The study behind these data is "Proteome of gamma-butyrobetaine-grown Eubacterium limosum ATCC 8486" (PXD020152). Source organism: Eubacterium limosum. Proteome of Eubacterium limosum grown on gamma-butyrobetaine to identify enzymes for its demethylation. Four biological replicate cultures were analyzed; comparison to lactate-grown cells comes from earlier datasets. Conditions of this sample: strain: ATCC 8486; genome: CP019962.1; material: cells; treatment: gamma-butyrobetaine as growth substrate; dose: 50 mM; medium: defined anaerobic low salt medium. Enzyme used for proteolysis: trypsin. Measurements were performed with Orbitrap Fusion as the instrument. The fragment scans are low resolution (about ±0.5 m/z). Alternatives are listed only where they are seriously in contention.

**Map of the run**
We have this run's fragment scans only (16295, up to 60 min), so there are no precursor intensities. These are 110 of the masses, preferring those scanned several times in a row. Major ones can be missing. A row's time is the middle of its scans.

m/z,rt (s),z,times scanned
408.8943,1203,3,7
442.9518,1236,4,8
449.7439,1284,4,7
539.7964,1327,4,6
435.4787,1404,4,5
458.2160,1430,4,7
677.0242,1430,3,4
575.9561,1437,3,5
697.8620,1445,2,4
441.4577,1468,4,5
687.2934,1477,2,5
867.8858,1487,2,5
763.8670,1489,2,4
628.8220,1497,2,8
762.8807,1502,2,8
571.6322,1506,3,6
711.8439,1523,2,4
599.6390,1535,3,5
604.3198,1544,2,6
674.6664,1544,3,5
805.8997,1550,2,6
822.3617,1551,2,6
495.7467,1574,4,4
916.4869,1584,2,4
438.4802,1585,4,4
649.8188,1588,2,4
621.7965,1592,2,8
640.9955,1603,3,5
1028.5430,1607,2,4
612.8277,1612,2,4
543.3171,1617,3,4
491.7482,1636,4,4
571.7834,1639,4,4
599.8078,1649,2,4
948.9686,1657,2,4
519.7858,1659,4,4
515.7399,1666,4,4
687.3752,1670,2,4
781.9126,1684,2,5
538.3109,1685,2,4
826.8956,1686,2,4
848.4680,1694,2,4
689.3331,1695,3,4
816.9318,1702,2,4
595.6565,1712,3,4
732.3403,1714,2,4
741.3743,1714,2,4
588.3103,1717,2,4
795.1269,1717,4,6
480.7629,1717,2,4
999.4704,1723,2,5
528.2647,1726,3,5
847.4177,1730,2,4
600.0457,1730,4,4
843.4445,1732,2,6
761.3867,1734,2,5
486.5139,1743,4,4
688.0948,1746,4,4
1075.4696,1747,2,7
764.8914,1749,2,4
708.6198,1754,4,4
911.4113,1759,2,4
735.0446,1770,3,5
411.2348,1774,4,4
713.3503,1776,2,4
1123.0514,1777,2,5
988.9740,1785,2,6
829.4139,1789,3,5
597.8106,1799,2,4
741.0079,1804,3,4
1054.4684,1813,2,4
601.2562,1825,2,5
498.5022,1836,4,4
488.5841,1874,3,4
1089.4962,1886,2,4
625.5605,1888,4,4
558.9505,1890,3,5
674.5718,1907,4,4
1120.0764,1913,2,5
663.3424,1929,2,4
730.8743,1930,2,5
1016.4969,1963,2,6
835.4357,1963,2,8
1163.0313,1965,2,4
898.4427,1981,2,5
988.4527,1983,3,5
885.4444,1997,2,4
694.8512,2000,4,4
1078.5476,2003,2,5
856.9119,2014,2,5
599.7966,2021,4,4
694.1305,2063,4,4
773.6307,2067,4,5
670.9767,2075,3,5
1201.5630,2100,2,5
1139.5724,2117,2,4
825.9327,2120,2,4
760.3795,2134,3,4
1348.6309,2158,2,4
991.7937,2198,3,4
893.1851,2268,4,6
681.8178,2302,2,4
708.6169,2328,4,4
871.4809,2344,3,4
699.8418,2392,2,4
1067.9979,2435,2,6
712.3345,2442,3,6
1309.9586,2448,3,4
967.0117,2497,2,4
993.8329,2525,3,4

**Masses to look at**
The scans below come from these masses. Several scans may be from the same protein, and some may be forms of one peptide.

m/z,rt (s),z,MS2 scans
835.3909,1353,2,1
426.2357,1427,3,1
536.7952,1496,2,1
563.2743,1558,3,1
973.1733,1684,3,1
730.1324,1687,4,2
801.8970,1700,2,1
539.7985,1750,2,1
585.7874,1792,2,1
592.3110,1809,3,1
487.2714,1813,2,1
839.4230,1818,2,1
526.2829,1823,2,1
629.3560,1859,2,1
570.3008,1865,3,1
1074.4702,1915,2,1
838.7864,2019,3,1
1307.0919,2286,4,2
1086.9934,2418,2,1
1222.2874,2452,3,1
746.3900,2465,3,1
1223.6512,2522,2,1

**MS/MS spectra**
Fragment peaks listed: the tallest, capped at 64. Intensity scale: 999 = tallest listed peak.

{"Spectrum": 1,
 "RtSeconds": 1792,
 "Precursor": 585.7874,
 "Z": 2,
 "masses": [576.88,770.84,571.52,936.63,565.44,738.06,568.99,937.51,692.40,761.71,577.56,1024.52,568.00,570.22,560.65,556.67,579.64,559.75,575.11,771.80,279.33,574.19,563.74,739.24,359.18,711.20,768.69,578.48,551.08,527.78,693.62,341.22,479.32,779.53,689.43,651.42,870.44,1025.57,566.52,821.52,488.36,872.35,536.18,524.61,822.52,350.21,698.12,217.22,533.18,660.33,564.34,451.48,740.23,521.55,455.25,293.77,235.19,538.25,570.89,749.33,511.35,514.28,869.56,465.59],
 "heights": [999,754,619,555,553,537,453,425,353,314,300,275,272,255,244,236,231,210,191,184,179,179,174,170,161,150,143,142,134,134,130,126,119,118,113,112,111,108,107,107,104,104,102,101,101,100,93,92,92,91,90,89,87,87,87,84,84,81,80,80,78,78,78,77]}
Explained peaks: 576.88: precursor-H2O++ | 936.63: y8 | 937.51: y8 M+1 | 692.40: y6 | 1024.52: b9 | 359.18: y3 | 341.22: y3-H2O | 479.32: b4 | 1025.57: b9 M+1 | 821.52: y7 | 488.36: y4 | 536.18: b5 | 350.21: b3 | 217.22: b2-H2O | 235.19: b2
Proposed sequence: FSDEGFEVLK, probability 99%
Protein: HD domain-containing protein (PTZ04_19655, A0ABT5UVT9)

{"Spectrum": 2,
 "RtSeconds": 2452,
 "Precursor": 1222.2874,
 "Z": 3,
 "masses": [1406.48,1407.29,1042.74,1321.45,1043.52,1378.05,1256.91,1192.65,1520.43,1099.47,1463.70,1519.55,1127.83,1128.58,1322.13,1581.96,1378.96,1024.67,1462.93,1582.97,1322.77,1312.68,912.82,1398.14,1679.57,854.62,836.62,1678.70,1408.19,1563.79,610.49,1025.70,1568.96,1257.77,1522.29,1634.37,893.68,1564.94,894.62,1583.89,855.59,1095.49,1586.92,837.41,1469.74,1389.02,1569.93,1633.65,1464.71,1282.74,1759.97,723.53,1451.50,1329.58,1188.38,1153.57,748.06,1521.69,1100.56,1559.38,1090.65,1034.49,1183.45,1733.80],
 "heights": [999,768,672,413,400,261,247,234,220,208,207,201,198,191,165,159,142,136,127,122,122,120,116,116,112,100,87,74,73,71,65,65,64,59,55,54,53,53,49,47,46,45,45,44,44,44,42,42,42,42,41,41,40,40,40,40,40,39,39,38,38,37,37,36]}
Explained peaks: 1406.48: y25++ | 1042.74: y18++ | 1321.45: y23++ | 1256.91: y22++ | 1099.47: y19++ | 1463.70: b27-NH3++ or b27-H2O++ | 1519.55: y27++ | 1127.83: y20++ | 1581.96: b15 | 1024.67: b10 | 1462.93: y26++ | 1582.97: b15 M+1 | 854.62: b8 | 836.62: b8-H2O | 1563.79: b15-H2O | 1025.70: b10 M+1 | 1568.96: y28++ | 893.68: b9-H2O | 855.59: b8 M+1 | 1282.74: b12 | 1759.97: b32++ | 723.53: b7-H2O | 1153.57: b11 | 748.06: y13++ | 1521.69: b28++
Proposed sequence: SIVTQVLLGIEEEGLPYSLEEKDNNDGVELAYK, probability 99%
Protein: Glycerol dehydratase (B2M23_06155, A0AAC9QSM3)

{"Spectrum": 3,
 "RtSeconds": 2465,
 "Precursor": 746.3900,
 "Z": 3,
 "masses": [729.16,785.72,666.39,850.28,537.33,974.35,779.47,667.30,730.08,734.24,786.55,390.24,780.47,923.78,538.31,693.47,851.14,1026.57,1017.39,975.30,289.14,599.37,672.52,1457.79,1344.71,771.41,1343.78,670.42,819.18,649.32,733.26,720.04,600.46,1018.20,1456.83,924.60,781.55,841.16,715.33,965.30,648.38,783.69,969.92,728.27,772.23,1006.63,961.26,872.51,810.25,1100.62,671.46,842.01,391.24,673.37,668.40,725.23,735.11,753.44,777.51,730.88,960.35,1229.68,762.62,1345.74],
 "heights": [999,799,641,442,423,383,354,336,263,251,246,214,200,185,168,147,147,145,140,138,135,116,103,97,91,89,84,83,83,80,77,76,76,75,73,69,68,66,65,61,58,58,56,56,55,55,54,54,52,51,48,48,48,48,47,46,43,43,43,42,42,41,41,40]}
Explained peaks: 729.16: b14++ | 785.72: b15++ | 666.39: y5 | 850.28: b16++ | 537.33: y4 | 974.35: b18++ | 779.47: y6 | 667.30: y5 M+1 | 390.24: y3 | 780.47: y6 M+1 | 923.78: b17++ | 538.31: y4 M+1 | 289.14: y2 | 599.37: b6 | 672.52: b13++ | 771.41: b8 | 1343.78: b13 | 670.42: b7 | 819.18: y14++ | 649.32: y5-NH3 | 720.04: b14-H2O++ | 1456.83: b14 | 841.16: b16-H2O++ | 648.38: y5-H2O | 783.69: y13++ | 772.23: b8 M+1 | 1006.63: y8 | 872.51: b9 | 1100.62: b11 | 391.24: y3 M+1 | 753.44: b8-H2O | 1229.68: b12
Proposed sequence: IALSDVATTDLENLIEFTNR via the M+2 peak, probability 95%
Protein: Na/Pi cotransporter family protein (PTZ04_04880, A0ABT5UKY7)

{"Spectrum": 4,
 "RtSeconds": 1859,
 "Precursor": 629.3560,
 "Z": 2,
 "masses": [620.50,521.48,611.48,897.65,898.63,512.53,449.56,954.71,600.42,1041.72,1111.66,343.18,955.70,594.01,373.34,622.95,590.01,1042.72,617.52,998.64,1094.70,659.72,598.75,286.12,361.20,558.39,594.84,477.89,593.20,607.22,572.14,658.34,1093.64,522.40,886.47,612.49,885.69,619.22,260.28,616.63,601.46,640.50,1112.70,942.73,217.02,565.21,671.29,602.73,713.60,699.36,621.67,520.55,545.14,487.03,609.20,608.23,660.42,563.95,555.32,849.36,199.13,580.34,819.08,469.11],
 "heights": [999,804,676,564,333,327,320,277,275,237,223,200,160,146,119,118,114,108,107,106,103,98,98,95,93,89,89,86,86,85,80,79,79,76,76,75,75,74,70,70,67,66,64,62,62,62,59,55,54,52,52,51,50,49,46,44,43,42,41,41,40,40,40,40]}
Explained peaks: 620.50: precursor-H2O++ | 521.48: y10++ | 897.65: y8 | 898.63: y8 M+1 | 512.53: y10-H2O++ | 449.56: y8++ | 954.71: y9 | 600.42: y5 | 1041.72: y10 | 1111.66: b11 | 343.18: b4-H2O | 955.70: y9 M+1 | 373.34: y3 | 1042.72: y10 M+1 | 998.64: b10 | 1094.70: b11-NH3 | 286.12: b3-H2O | 361.20: b4 | 477.89: y9++ | 658.34: b7 | 1093.64: b11-H2O | 260.28: y2 | 601.46: y5 M+1 | 640.50: b7-H2O | 1112.70: b11 M+1 | 217.02: b2 | 713.60: y6 | 545.14: b6 | 199.13: b2-H2O
Proposed sequence: DTSGPSINILIK, probability 99%
Protein: Putative K(+)-stimulated pyrophosphate-energized sodium pump (hppA, A0AAC9W1P5)

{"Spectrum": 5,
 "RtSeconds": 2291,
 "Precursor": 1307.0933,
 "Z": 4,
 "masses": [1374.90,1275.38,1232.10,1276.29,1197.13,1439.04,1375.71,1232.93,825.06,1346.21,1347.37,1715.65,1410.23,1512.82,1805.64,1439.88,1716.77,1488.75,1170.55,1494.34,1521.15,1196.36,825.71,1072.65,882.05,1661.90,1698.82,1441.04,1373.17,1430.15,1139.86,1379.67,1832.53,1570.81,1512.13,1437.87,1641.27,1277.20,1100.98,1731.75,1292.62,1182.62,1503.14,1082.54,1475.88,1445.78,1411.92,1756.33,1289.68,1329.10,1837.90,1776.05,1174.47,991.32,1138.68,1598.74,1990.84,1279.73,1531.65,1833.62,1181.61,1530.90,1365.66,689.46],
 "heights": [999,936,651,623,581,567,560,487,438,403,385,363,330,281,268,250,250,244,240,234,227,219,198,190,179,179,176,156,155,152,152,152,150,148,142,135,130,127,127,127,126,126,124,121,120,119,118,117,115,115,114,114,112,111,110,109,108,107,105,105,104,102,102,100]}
Explained peaks: no assignments
Proposed sequence: unassigned

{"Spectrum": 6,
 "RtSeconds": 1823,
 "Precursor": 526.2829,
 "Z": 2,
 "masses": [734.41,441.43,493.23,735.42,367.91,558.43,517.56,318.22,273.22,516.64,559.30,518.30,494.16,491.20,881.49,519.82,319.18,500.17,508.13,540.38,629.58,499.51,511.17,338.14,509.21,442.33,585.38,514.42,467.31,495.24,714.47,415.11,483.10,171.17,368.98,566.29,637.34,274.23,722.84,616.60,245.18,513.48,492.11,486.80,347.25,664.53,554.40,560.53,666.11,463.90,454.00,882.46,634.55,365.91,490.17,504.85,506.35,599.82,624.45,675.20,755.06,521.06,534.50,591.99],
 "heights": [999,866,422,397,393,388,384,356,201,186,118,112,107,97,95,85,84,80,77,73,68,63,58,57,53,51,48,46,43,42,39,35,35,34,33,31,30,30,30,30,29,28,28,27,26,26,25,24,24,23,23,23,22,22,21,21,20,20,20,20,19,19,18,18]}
Explained peaks: 734.41: y6 | 441.43: y7++ | 735.42: y6 M+1 | 367.91: y6++ | 517.56: precursor-H2O++ | 318.22: b3 | 881.49: y7 | 338.14: y2 | 585.38: b6 | 467.31: y3 | 714.47: b7 | 171.17: b2 | 566.29: y4 | 637.34: y5 | 882.46: y7 M+1
Proposed sequence: GLFPAVEYR, probability 99%
Protein: SAM-dependent methyltransferase (B2M23_03745, A0AAC9W2A0)

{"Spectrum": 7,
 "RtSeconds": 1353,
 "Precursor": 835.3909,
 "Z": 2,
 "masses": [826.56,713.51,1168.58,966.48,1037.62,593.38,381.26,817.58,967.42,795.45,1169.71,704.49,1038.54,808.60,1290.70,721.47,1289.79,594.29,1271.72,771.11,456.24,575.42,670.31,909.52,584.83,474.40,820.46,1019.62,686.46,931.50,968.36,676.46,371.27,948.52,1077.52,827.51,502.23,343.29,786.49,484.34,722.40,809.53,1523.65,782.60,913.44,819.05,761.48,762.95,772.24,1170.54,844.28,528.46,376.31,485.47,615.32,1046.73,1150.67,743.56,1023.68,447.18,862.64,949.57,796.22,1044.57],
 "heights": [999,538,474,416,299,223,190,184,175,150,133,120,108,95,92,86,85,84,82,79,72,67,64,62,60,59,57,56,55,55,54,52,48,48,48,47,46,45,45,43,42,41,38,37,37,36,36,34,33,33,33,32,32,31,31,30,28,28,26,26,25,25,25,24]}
Explained peaks: 826.56: precursor-H2O++ | 713.51: y14++ | 1168.58: y11 | 966.48: y9 | 1037.62: y10 | 593.38: y5 | 381.26: y3 | 967.42: y9 M+1 | 1169.71: y11 M+1 | 704.49: y6-NH3 or b7 | 1038.54: y10 M+1 | 808.60: y7 | 721.47: y6 | 1289.79: b13 | 594.29: y5 M+1 | 1271.72: b13-H2O | 771.11: y15++ | 575.42: y5-H2O | 909.52: y8 | 584.83: y11++ | 474.40: a5 | 1019.62: y10-H2O | 686.46: b7-H2O | 931.50: b10-H2O | 676.46: a7 | 371.27: b4-H2O | 948.52: y9-H2O | 1077.52: b11 | 502.23: b5 | 484.34: b5-H2O | 722.40: y6 M+1 | 809.53: y7 M+1 | 1523.65: b15 | 761.48: b8 | 615.32: b6-H2O | 1150.67: y11-H2O
Proposed sequence: EDSGIMAGTSKPDYAK, probability 99%
Protein: Putative K(+)-stimulated pyrophosphate-energized sodium pump (hppA, A0AAC9W1P5)

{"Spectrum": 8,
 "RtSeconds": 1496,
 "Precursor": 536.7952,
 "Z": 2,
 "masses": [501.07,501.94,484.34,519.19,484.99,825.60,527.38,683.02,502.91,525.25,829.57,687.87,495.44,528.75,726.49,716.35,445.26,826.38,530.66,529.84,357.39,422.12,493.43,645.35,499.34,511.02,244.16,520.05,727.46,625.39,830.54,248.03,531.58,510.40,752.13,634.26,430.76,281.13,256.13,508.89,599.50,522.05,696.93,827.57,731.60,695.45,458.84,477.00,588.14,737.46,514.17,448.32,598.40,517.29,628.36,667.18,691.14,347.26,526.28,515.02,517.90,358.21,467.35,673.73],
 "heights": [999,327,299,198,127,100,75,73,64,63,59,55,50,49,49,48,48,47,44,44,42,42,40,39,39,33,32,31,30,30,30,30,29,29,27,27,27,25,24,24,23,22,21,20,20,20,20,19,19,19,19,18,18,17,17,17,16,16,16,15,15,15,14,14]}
Explained peaks: 825.60: y8 | 829.57: b8 | 726.49: y7 | 716.35: b7 | 357.39: y3 | 645.35: b6 | 499.34: y5 | 244.16: y2 | 830.54: b8 M+1 | 248.03: b2
Proposed sequence: SC[Carbamidomethyl]VQVAALPK, probability 99%
Protein: RidA family protein (PTZ04_07055, A0ABT5UM60)

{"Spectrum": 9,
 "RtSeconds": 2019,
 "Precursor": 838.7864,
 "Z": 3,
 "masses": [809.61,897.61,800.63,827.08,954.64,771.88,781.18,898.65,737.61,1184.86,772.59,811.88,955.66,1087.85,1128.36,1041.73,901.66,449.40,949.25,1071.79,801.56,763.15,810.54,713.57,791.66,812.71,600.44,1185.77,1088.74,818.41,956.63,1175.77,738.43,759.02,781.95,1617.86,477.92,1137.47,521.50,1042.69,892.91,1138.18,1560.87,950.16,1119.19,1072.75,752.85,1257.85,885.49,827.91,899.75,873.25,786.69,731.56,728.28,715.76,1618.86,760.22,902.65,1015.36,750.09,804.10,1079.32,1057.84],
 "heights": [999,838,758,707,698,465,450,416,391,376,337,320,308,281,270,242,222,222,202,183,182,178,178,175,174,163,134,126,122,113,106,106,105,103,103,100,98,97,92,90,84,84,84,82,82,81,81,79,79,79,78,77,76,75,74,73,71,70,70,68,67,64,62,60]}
Compared with scan 4, the neutral mass is about 1256.64 Da heavier. Recurring here: scan 4's y5, y6, y8, y8++, y9, y9++, y10 and y10++. Moved by the same mass: that scan's b4 to 1617.86 (b17 here).
Explained peaks: 809.61: b17++ | 897.61: y8 | 800.63: y7 | 954.64: y9 | 771.88: b16-H2O++ | 781.18: b16++ | 898.65: y8 M+1 | 737.61: b15++ | 1184.86: b24++ | 955.66: y9 M+1 | 1087.85: y21++ | 1128.36: b23++ or y22-H2O++ | 1041.73: y10 | 901.66: b19++ or y17++ | 449.40: y8++ | 949.25: b20-H2O++ | 1071.79: b22++ | 801.56: y7 M+1 | 713.57: y6 | 791.66: y23+++ | 600.44: y5 | 1175.77: b24-H2O++ | 1617.86: b17 | 477.92: y9++ | 1137.47: y22++ | 521.50: y10++ | 1042.69: y10 M+1 | 1560.87: b16 | 1119.19: b23-H2O++ | 885.49: b10 | 873.25: y16++ | 1618.86: b17 M+1 | 1015.36: b21++
Proposed sequence: AAVVGDTVGDPFKDTSGPSINILIK, probability 99%
Protein: Putative K(+)-stimulated pyrophosphate-energized sodium pump (hppA, A0AAC9W1P5)

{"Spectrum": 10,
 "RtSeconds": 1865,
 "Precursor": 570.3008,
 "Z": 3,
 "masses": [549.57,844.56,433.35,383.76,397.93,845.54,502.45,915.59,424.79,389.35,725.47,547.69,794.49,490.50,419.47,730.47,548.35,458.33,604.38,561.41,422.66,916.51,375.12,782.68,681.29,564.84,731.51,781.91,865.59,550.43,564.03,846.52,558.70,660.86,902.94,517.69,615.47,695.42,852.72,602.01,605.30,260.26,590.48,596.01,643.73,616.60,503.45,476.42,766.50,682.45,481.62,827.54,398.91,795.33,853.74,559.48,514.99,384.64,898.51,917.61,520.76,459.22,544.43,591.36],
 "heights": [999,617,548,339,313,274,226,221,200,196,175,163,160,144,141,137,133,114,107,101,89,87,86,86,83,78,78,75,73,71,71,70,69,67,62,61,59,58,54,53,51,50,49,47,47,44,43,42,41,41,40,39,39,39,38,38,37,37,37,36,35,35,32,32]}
Explained peaks: 844.56: y7 | 433.35: b9++ | 397.93: b8++ | 845.54: y7 M+1 | 502.45: y4 | 915.59: y8 | 389.35: y3 | 725.47: b14++ | 547.69: b11++ | 794.49: b8 | 490.50: b10++ | 730.47: y6 | 458.33: y8++ | 604.38: b12++ | 916.51: y8 M+1 | 681.29: b7 | 731.51: y6 M+1 | 865.59: b9 | 660.86: b13++ | 260.26: y2 | 503.45: y4 M+1 | 682.45: b7 M+1 | 827.54: y7-NH3 | 795.33: b8 M+1 | 514.99: y9++
Proposed sequence: VGDHASNIANDILELK, probability 99%
Protein: Na/Pi cotransporter family protein (PTZ04_04880, A0ABT5UKY7)

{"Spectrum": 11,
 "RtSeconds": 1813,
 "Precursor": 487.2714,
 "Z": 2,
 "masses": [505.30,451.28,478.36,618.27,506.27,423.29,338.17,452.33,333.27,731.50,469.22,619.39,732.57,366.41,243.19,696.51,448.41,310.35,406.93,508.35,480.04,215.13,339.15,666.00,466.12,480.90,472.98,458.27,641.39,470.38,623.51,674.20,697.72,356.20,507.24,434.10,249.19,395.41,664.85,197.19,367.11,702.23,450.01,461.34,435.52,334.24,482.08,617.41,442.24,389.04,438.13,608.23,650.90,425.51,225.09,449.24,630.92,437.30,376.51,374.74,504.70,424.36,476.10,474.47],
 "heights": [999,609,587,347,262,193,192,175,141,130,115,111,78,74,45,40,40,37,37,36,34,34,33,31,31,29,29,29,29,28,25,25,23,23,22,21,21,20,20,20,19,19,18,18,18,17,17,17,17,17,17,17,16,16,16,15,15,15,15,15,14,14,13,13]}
Explained peaks: 505.30: y4 | 451.28: b4-H2O | 478.36: precursor-H2O++ | 618.27: y5 | 506.27: y4 M+1 | 338.17: b3-H2O | 452.33: b4-H2O M+1 | 333.27: y2 | 731.50: y6 | 469.22: b4 | 619.39: y5 M+1 | 732.57: y6 M+1 | 366.41: y6++ | 243.19: b2 | 448.41: y3 | 508.35: b5-H2O | 215.13: a2 | 641.39: b6 | 470.38: b4 M+1 | 356.20: b3 | 449.24: y3 M+1
Proposed sequence: EIIIGDWK, probability 99%
Protein: SAM-dependent methyltransferase (B2M23_03745, A0AAC9W2A0)

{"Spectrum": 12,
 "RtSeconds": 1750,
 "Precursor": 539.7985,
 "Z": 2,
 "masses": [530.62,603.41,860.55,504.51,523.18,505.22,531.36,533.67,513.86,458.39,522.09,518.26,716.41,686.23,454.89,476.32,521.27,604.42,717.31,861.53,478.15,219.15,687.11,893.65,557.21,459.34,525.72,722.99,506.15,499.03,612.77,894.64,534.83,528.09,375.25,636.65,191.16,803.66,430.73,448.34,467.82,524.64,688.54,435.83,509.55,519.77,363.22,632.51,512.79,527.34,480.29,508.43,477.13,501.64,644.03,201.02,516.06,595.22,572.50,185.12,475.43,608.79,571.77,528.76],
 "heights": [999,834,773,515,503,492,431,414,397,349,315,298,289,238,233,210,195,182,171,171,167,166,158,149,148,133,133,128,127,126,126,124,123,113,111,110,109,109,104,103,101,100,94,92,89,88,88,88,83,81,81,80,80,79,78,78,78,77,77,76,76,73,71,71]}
Explained peaks: 530.62: precursor-H2O++ | 603.41: y5 | 860.55: y8 | 504.51: y4 | 458.39: b5-H2O | 716.41: y6 | 476.32: b5 | 604.42: y5 M+1 | 717.31: y6 M+1 | 861.53: y8 M+1 | 219.15: b2 | 459.34: b5-H2O M+1 | 375.25: y3 | 191.16: a2 | 803.66: y7 | 448.34: a5 | 363.22: b4 | 477.13: b5 M+1 | 201.02: b2-H2O
Proposed sequence: FAGSIVESLR, probability 99%
Protein: Peptide-binding protein (B2M23_15300, A0AAC9W3M1)

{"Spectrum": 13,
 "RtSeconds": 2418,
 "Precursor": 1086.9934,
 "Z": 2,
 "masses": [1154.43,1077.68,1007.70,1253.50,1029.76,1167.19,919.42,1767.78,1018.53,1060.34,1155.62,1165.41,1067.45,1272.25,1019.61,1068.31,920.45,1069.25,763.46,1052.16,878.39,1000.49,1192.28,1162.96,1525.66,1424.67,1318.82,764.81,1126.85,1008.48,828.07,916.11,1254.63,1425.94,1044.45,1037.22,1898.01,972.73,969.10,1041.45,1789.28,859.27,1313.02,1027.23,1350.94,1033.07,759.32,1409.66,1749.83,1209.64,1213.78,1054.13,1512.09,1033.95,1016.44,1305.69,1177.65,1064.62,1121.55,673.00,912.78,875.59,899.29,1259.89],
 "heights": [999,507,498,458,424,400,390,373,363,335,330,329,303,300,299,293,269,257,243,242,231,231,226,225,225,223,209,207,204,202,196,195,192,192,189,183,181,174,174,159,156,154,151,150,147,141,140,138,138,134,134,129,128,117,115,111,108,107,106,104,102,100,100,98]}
Explained peaks: 1154.43: y9 | 1077.68: precursor-H2O++ | 1007.70: y8 | 1253.50: y10 | 919.42: b8 | 1767.78: b15 | 1018.53: b9 | 1155.62: y9 M+1 | 1165.41: b10 | 1019.61: b9 M+1 | 920.45: b8 M+1 | 763.46: y6 | 1000.49: b9-H2O | 1254.63: y10 M+1 | 1409.66: b12 | 1749.83: b15-H2O
Proposed sequence: DFEEDLGLVFDENMLETR via the M+1 peak, probability 80%
Protein: Peptide-binding protein (B2M23_15300, A0AAC9W3M1), if the peptide is right

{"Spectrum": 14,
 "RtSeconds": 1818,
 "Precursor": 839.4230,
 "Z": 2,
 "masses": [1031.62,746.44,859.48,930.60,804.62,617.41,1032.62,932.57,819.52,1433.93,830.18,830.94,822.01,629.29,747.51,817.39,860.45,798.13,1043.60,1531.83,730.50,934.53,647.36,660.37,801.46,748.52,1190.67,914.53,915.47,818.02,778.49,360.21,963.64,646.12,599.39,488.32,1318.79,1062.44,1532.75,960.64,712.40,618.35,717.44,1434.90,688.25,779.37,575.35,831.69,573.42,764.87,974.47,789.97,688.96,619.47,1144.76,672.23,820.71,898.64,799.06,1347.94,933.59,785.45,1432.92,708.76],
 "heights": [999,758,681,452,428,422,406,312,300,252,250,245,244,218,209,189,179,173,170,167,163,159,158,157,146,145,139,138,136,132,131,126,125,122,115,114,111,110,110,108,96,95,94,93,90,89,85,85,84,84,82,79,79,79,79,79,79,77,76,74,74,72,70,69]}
Explained peaks: 1031.62: y9 | 746.44: y6 | 859.48: y7 | 930.60: y8 | 617.41: y5 | 1032.62: y9 M+1 | 932.57: b9 | 819.52: b8 | 1433.93: y13 | 629.29: b6-H2O | 747.51: y6 M+1 | 860.45: y7 M+1 | 1043.60: b10-H2O | 1531.83: b14 | 730.50: b7-H2O | 647.36: b6 | 801.46: b8-H2O | 1190.67: b11 | 914.53: b9-H2O | 360.21: y3 | 599.39: y5-H2O | 488.32: y4 | 1318.79: b12 | 1532.75: b14 M+1 | 618.35: y5 M+1 | 717.44: y13++ | 1434.90: y13 M+1 | 1144.76: y10 | 820.71: b8 M+1 | 933.59: b9 M+1 | 1432.92: b13
Proposed sequence: MLSDSITALEEQNVK, probability 99%
Protein: Phosphate-specific transport system accessory protein PhoU (phoU, A0AAC9QY49)

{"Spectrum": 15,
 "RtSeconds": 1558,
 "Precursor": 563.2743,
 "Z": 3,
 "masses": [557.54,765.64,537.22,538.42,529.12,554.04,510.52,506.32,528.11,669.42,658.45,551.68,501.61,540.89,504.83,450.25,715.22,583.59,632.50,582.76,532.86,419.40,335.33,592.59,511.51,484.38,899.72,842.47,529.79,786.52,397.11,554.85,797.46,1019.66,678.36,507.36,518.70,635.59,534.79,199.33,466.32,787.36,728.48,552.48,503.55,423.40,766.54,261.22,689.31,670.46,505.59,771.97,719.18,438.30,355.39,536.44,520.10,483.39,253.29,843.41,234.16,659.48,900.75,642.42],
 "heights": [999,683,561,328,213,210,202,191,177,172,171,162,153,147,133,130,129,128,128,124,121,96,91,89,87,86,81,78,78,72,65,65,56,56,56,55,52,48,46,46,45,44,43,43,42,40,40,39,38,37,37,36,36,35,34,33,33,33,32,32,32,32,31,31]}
Explained peaks: 557.54: precursor-H2O+++ | 765.64: y14++ | 510.52: b10++ | 506.32: y5 | 669.42: y6 | 658.45: y12++ | 501.61: b10-H2O++ | 715.22: y13++ | 582.76: b11-H2O++ | 419.40: y4 | 335.33: y6++ | 797.46: y8 | 1019.66: b10 | 507.36: y5 M+1 | 635.59: b12++ | 728.48: b7 | 670.46: y6 M+1 | 234.16: y2
Proposed sequence: SATIFHAYGAYSGQSK, probability 99%
Protein: DUF2179 domain-containing protein (B2M23_06025, A0AAC9QSW8)

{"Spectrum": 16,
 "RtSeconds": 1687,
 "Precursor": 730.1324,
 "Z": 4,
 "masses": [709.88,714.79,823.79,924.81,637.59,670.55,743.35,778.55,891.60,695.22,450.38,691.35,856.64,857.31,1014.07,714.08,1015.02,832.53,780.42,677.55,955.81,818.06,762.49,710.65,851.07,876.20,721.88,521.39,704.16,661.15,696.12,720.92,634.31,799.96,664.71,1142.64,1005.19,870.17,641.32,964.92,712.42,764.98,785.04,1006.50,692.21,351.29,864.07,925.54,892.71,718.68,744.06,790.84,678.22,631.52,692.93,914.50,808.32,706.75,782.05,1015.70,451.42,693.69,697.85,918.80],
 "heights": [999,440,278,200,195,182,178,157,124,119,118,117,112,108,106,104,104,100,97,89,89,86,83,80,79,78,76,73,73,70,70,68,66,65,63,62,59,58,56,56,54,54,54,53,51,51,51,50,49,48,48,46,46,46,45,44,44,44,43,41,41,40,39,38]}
Explained peaks: 823.79: b24+++ | 924.81: b27+++ | 743.35: b21+++ | 778.55: y8 | 891.60: y9 | 450.38: y4 | 691.35: y7 | 856.64: b25+++ | 1014.07: b19++ | 955.81: b18-H2O++ | 762.49: b22+++ or y23-H2O+++ | 521.39: y5 | 634.31: y6 | 692.21: y7 M+1 | 351.29: y3 | 892.71: y9 M+1 | 451.42: y4 M+1
Proposed sequence: YKPVQHIAQQSETGSATTVISGLAVGM[Oxidation]K, probability 90%
Protein: Putative K(+)-stimulated pyrophosphate-energized sodium pump (hppA, A0AAC9W1P5)

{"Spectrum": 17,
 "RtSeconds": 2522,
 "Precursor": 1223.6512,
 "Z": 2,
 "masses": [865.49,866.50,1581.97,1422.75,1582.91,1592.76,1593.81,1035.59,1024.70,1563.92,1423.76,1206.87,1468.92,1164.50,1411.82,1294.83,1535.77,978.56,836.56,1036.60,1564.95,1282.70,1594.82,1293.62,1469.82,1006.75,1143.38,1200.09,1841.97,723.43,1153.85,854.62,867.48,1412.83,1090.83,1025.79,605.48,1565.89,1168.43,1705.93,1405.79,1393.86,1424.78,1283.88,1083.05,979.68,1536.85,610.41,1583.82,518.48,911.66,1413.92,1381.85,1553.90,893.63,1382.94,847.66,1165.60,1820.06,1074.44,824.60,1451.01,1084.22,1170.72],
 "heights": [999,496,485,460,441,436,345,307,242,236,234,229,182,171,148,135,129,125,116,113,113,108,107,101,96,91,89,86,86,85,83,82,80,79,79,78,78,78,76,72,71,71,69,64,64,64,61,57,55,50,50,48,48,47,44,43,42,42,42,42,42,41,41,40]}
Relative to scan 2, the neutral mass is about 1218.55 Da lighter. The peaks in common include scan 2's b8, b10, b11, b12 and b15.
Explained peaks: 865.49: y7 | 866.50: y7 M+1 | 1581.97: b15 | 1422.75: y12 | 1582.91: b15 M+1 | 1592.76: y14 | 1593.81: y14 M+1 | 1035.59: y9 | 1024.70: b10 | 1563.92: b15-H2O | 1423.76: y12 M+1 | 1468.92: b14 | 1164.50: y10 | 1411.82: b13 | 1535.77: y13 | 978.56: y8 | 836.56: b8-H2O | 1036.60: y9 M+1 | 1282.70: b12 | 1293.62: y11 | 1469.82: b14 M+1 | 1006.75: b10-H2O | 1841.97: b17 | 723.43: b7-H2O | 1153.85: b11 | 854.62: b8 | 1412.83: b13 M+1 | 1025.79: b10 M+1 | 605.48: y5 | 1705.93: y15 | 1405.79: y12-NH3 | 1393.86: b13-H2O | 1283.88: b12 M+1 | 979.68: y8 M+1 | 1536.85: y13 M+1 | 610.41: b6-H2O | 518.48: y4 | 911.66: b9 | 1553.90: a15 | 893.63: b9-H2O | 1165.60: y10 M+1
Proposed sequence: SIVTQVLLGIEEEGLPYSLEEK, probability 99%
Protein: Glycerol dehydratase (B2M23_06155, A0AAC9QSM3)

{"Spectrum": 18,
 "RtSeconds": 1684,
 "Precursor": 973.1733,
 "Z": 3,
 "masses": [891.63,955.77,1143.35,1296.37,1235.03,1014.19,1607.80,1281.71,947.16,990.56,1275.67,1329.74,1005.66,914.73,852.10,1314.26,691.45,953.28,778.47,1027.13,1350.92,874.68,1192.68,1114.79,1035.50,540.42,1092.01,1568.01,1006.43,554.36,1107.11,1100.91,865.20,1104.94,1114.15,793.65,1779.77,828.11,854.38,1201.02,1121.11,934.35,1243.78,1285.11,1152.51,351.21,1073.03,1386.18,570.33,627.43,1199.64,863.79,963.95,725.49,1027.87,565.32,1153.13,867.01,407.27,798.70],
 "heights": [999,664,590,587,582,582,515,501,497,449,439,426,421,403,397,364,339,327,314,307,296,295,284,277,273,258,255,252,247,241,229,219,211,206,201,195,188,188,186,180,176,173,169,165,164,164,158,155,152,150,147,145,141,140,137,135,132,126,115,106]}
The same neutral mass as scan 16, at another charge and at about the same time. Recurring here: scan 16's b19++, y3, y7, y8 and y9.
Explained peaks: 891.63: y9 | 955.77: b18-H2O++ | 1235.03: b24++ | 1014.19: b19++ | 990.56: y10 | 691.45: y7 | 778.47: y8 | 1350.92: y14 | 1192.68: y12 | 1568.01: b14 | 1114.15: b21++ | 828.11: b15++ | 351.21: y3 | 1386.18: b27++ | 863.79: b16++ | 725.49: a6
Proposed sequence: YKPVQHIAQQSETGSATTVISGLAVGM[Oxidation]K, probability 90%
Protein: Putative K(+)-stimulated pyrophosphate-energized sodium pump (hppA, A0AAC9W1P5)

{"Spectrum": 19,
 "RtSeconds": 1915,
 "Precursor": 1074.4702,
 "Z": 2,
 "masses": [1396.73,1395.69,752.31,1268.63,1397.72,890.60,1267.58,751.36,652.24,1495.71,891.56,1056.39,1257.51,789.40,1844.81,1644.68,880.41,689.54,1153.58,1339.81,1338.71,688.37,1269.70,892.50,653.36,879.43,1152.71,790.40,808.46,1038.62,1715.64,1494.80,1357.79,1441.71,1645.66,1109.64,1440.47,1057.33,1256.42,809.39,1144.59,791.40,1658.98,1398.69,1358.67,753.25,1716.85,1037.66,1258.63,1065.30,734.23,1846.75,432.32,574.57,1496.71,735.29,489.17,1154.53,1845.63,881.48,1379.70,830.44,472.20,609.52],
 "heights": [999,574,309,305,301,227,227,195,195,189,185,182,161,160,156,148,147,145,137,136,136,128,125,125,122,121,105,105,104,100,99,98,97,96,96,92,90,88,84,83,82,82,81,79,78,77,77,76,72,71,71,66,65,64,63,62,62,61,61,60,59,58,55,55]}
Explained peaks: no assignments
Proposed sequence: none found

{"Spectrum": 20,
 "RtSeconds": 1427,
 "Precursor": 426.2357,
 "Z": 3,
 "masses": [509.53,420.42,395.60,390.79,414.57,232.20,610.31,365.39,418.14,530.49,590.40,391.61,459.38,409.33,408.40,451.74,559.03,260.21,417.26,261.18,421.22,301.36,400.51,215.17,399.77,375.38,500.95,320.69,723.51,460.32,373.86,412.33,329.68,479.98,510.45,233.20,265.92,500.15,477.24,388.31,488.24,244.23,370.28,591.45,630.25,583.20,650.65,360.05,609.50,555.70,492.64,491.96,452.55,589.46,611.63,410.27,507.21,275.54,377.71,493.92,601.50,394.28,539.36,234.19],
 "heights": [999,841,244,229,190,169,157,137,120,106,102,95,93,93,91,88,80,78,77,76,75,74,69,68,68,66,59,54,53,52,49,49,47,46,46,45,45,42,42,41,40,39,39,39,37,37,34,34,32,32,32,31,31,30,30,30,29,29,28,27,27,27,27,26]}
Explained peaks: 509.53: y10++ | 420.42: precursor-H2O+++ | 395.60: y8++ | 232.20: a2 | 365.39: b7-H2O++ | 530.49: y5 | 459.38: y4 | 451.74: y9++ | 559.03: y11++ | 260.21: b2 | 388.31: y3 | 488.24: b4 | 601.50: y6
Proposed sequence: C[Carbamidomethyl]VDISTAAALKK, probability 99%
Protein: Putative K(+)-stimulated pyrophosphate-energized sodium pump (hppA, A0AAC9W1P5)

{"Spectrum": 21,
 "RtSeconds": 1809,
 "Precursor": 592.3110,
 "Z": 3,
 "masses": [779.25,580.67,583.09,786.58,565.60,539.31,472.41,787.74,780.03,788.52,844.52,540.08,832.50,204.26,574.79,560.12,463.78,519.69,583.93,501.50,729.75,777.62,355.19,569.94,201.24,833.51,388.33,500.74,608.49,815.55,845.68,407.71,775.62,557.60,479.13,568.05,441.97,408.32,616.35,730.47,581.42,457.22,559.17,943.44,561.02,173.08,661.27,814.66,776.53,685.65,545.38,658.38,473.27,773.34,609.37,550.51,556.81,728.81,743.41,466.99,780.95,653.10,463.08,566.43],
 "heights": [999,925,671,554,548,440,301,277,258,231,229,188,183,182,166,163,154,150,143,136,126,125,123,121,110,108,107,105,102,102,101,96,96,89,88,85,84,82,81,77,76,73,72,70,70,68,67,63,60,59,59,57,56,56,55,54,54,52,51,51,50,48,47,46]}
Explained peaks: 786.58: b16++ | 472.41: b9++ | 844.52: b8 or y17++ | 832.50: y9 | 204.26: y2 | 777.62: b16-H2O++ | 201.24: b2 | 833.51: y9 M+1 | 388.33: y4 | 500.74: b10++ | 608.49: b12++ | 775.62: y8 | 943.44: b9 | 776.53: y8 M+1 | 545.38: b5 | 658.38: b6 | 773.34: b7 | 550.51: y12-H2O++
Proposed sequence: SITDQLDAVGNTTAAIGK, probability 99%
Protein: Putative K(+)-stimulated pyrophosphate-energized sodium pump (hppA, A0AAC9W1P5)

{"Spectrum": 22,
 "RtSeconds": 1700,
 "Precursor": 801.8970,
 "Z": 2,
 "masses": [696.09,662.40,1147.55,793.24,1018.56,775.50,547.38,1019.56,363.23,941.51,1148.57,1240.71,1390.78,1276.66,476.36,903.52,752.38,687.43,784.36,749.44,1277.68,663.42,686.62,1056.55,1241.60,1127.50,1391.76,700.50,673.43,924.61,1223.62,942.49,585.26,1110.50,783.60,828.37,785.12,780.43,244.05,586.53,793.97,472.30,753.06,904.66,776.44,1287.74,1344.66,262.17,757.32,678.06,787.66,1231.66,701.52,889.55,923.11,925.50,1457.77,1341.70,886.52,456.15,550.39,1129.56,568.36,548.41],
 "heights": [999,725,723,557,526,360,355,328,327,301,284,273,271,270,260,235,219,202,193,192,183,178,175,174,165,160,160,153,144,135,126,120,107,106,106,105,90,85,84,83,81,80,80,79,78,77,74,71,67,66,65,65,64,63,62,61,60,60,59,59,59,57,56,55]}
Explained peaks: 696.09: y12++ | 662.40: y6 | 1147.55: y10 | 793.24: precursor-H2O++ | 1018.56: y9 | 775.50: y7 | 547.38: y5 | 1019.56: y9 M+1 | 363.23: y3 | 941.51: b8 | 1148.57: y10 M+1 | 1240.71: b11 | 1390.78: y12 | 1276.66: y11 | 476.36: y4 | 903.52: y8 | 752.38: y13++ | 1277.68: y11 M+1 | 663.42: y6 M+1 | 1056.55: b9 | 1241.60: b11 M+1 | 1127.50: b10 | 1391.76: y12 M+1 | 700.50: b6 | 1223.62: b11-NH3 | 942.49: b8 M+1 | 585.26: b5 | 1110.50: b10-NH3 | 828.37: b7 | 904.66: y8 M+1 | 776.44: y7 M+1 | 262.17: y2 | 757.32: y7-H2O | 701.52: b6 M+1 | 1341.70: b12 | 886.52: y8-NH3 | 1129.56: y10-H2O | 568.36: b5-NH3 | 548.41: y5 M+1
Proposed sequence: VLNEEDQIDALTDK, probability 99%
Protein: Na/Pi cotransporter family protein (PTZ04_04880, A0ABT5UKY7)

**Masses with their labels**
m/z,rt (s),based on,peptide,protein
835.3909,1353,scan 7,EDSGIMAGTSKPDYAK,hppA
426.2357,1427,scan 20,C[Carbamidomethyl]VDISTAAALKK,hppA
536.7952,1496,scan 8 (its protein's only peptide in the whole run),SC[Carbamidomethyl]VQVAALPK,RidA family protein (A0ABT5UM60) (rests on one peptide)
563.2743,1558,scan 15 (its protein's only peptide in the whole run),SATIFHAYGAYSGQSK,DUF2179 domain-containing protein (A0AAC9QSW8) (rests on one peptide)
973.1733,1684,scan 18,YKPVQHIAQQSETGSATTVISGLAVGM[Oxidation]K,hppA
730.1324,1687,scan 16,YKPVQHIAQQSETGSATTVISGLAVGM[Oxidation]K,hppA
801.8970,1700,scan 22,VLNEEDQIDALTDK,Na/Pi cotransporter family protein (A0ABT5UKY7)
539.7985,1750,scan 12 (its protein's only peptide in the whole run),FAGSIVESLR,Peptide-binding protein (A0AAC9W3M1) (rests on one peptide)
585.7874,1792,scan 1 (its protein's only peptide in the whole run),FSDEGFEVLK,HD domain-containing protein (A0ABT5UVT9) (rests on one peptide)
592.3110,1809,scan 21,SITDQLDAVGNTTAAIGK,hppA
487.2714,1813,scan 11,EIIIGDWK,SAM-dependent methyltransferase (A0AAC9W2A0)
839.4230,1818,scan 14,MLSDSITALEEQNVK,phoU
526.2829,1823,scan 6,GLFPAVEYR,SAM-dependent methyltransferase (A0AAC9W2A0)
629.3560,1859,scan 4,DTSGPSINILIK,hppA
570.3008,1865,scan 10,VGDHASNIANDILELK,Na/Pi cotransporter family protein (A0ABT5UKY7)
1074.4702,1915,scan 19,not assigned,-
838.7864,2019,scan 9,AAVVGDTVGDPFKDTSGPSINILIK,hppA
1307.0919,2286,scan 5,not assigned,-
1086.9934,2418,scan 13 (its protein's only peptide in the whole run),DFEEDLGLVFDENMLETR via the M+1 peak (uncertain),"Peptide-binding protein (A0AAC9W3M1), if the peptide is right (rests on one peptide)"
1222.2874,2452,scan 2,SIVTQVLLGIEEEGLPYSLEEKDNNDGVELAYK,Glycerol dehydratase (A0AAC9QSM3)
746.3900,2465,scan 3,IALSDVATTDLENLIEFTNR via the M+2 peak,Na/Pi cotransporter family protein (A0ABT5UKY7)
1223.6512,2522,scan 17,SIVTQVLLGIEEEGLPYSLEEK,Glycerol dehydratase (A0AAC9QSM3)

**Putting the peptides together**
- Scans 2 and 17: 2 peptides of Glycerol dehydratase (B2M23_06155, A0AAC9QSM3). These scans cover residues 24-56 of its 121 residues.
- Scans 3, 10 and 22: 3 peptides of Na/Pi cotransporter family protein (PTZ04_04880, A0ABT5UKY7). These scans cover residues 459-478, 498-511 and 543-558 of its 571 residues.
- Scans 4, 7, 9, 16, 18, 20 and 21: 6 peptides of Putative K(+)-stimulated pyrophosphate-energized sodium pump (hppA, A0AAC9W1P5). These scans cover residues 334-361, 428-445, 518-545 and 616-640 of its 656 residues.
- Scans 6 and 11: 2 peptides of SAM-dependent methyltransferase (B2M23_03745, A0AAC9W2A0). These scans cover residues 4-11 and 197-205 of its 268 residues.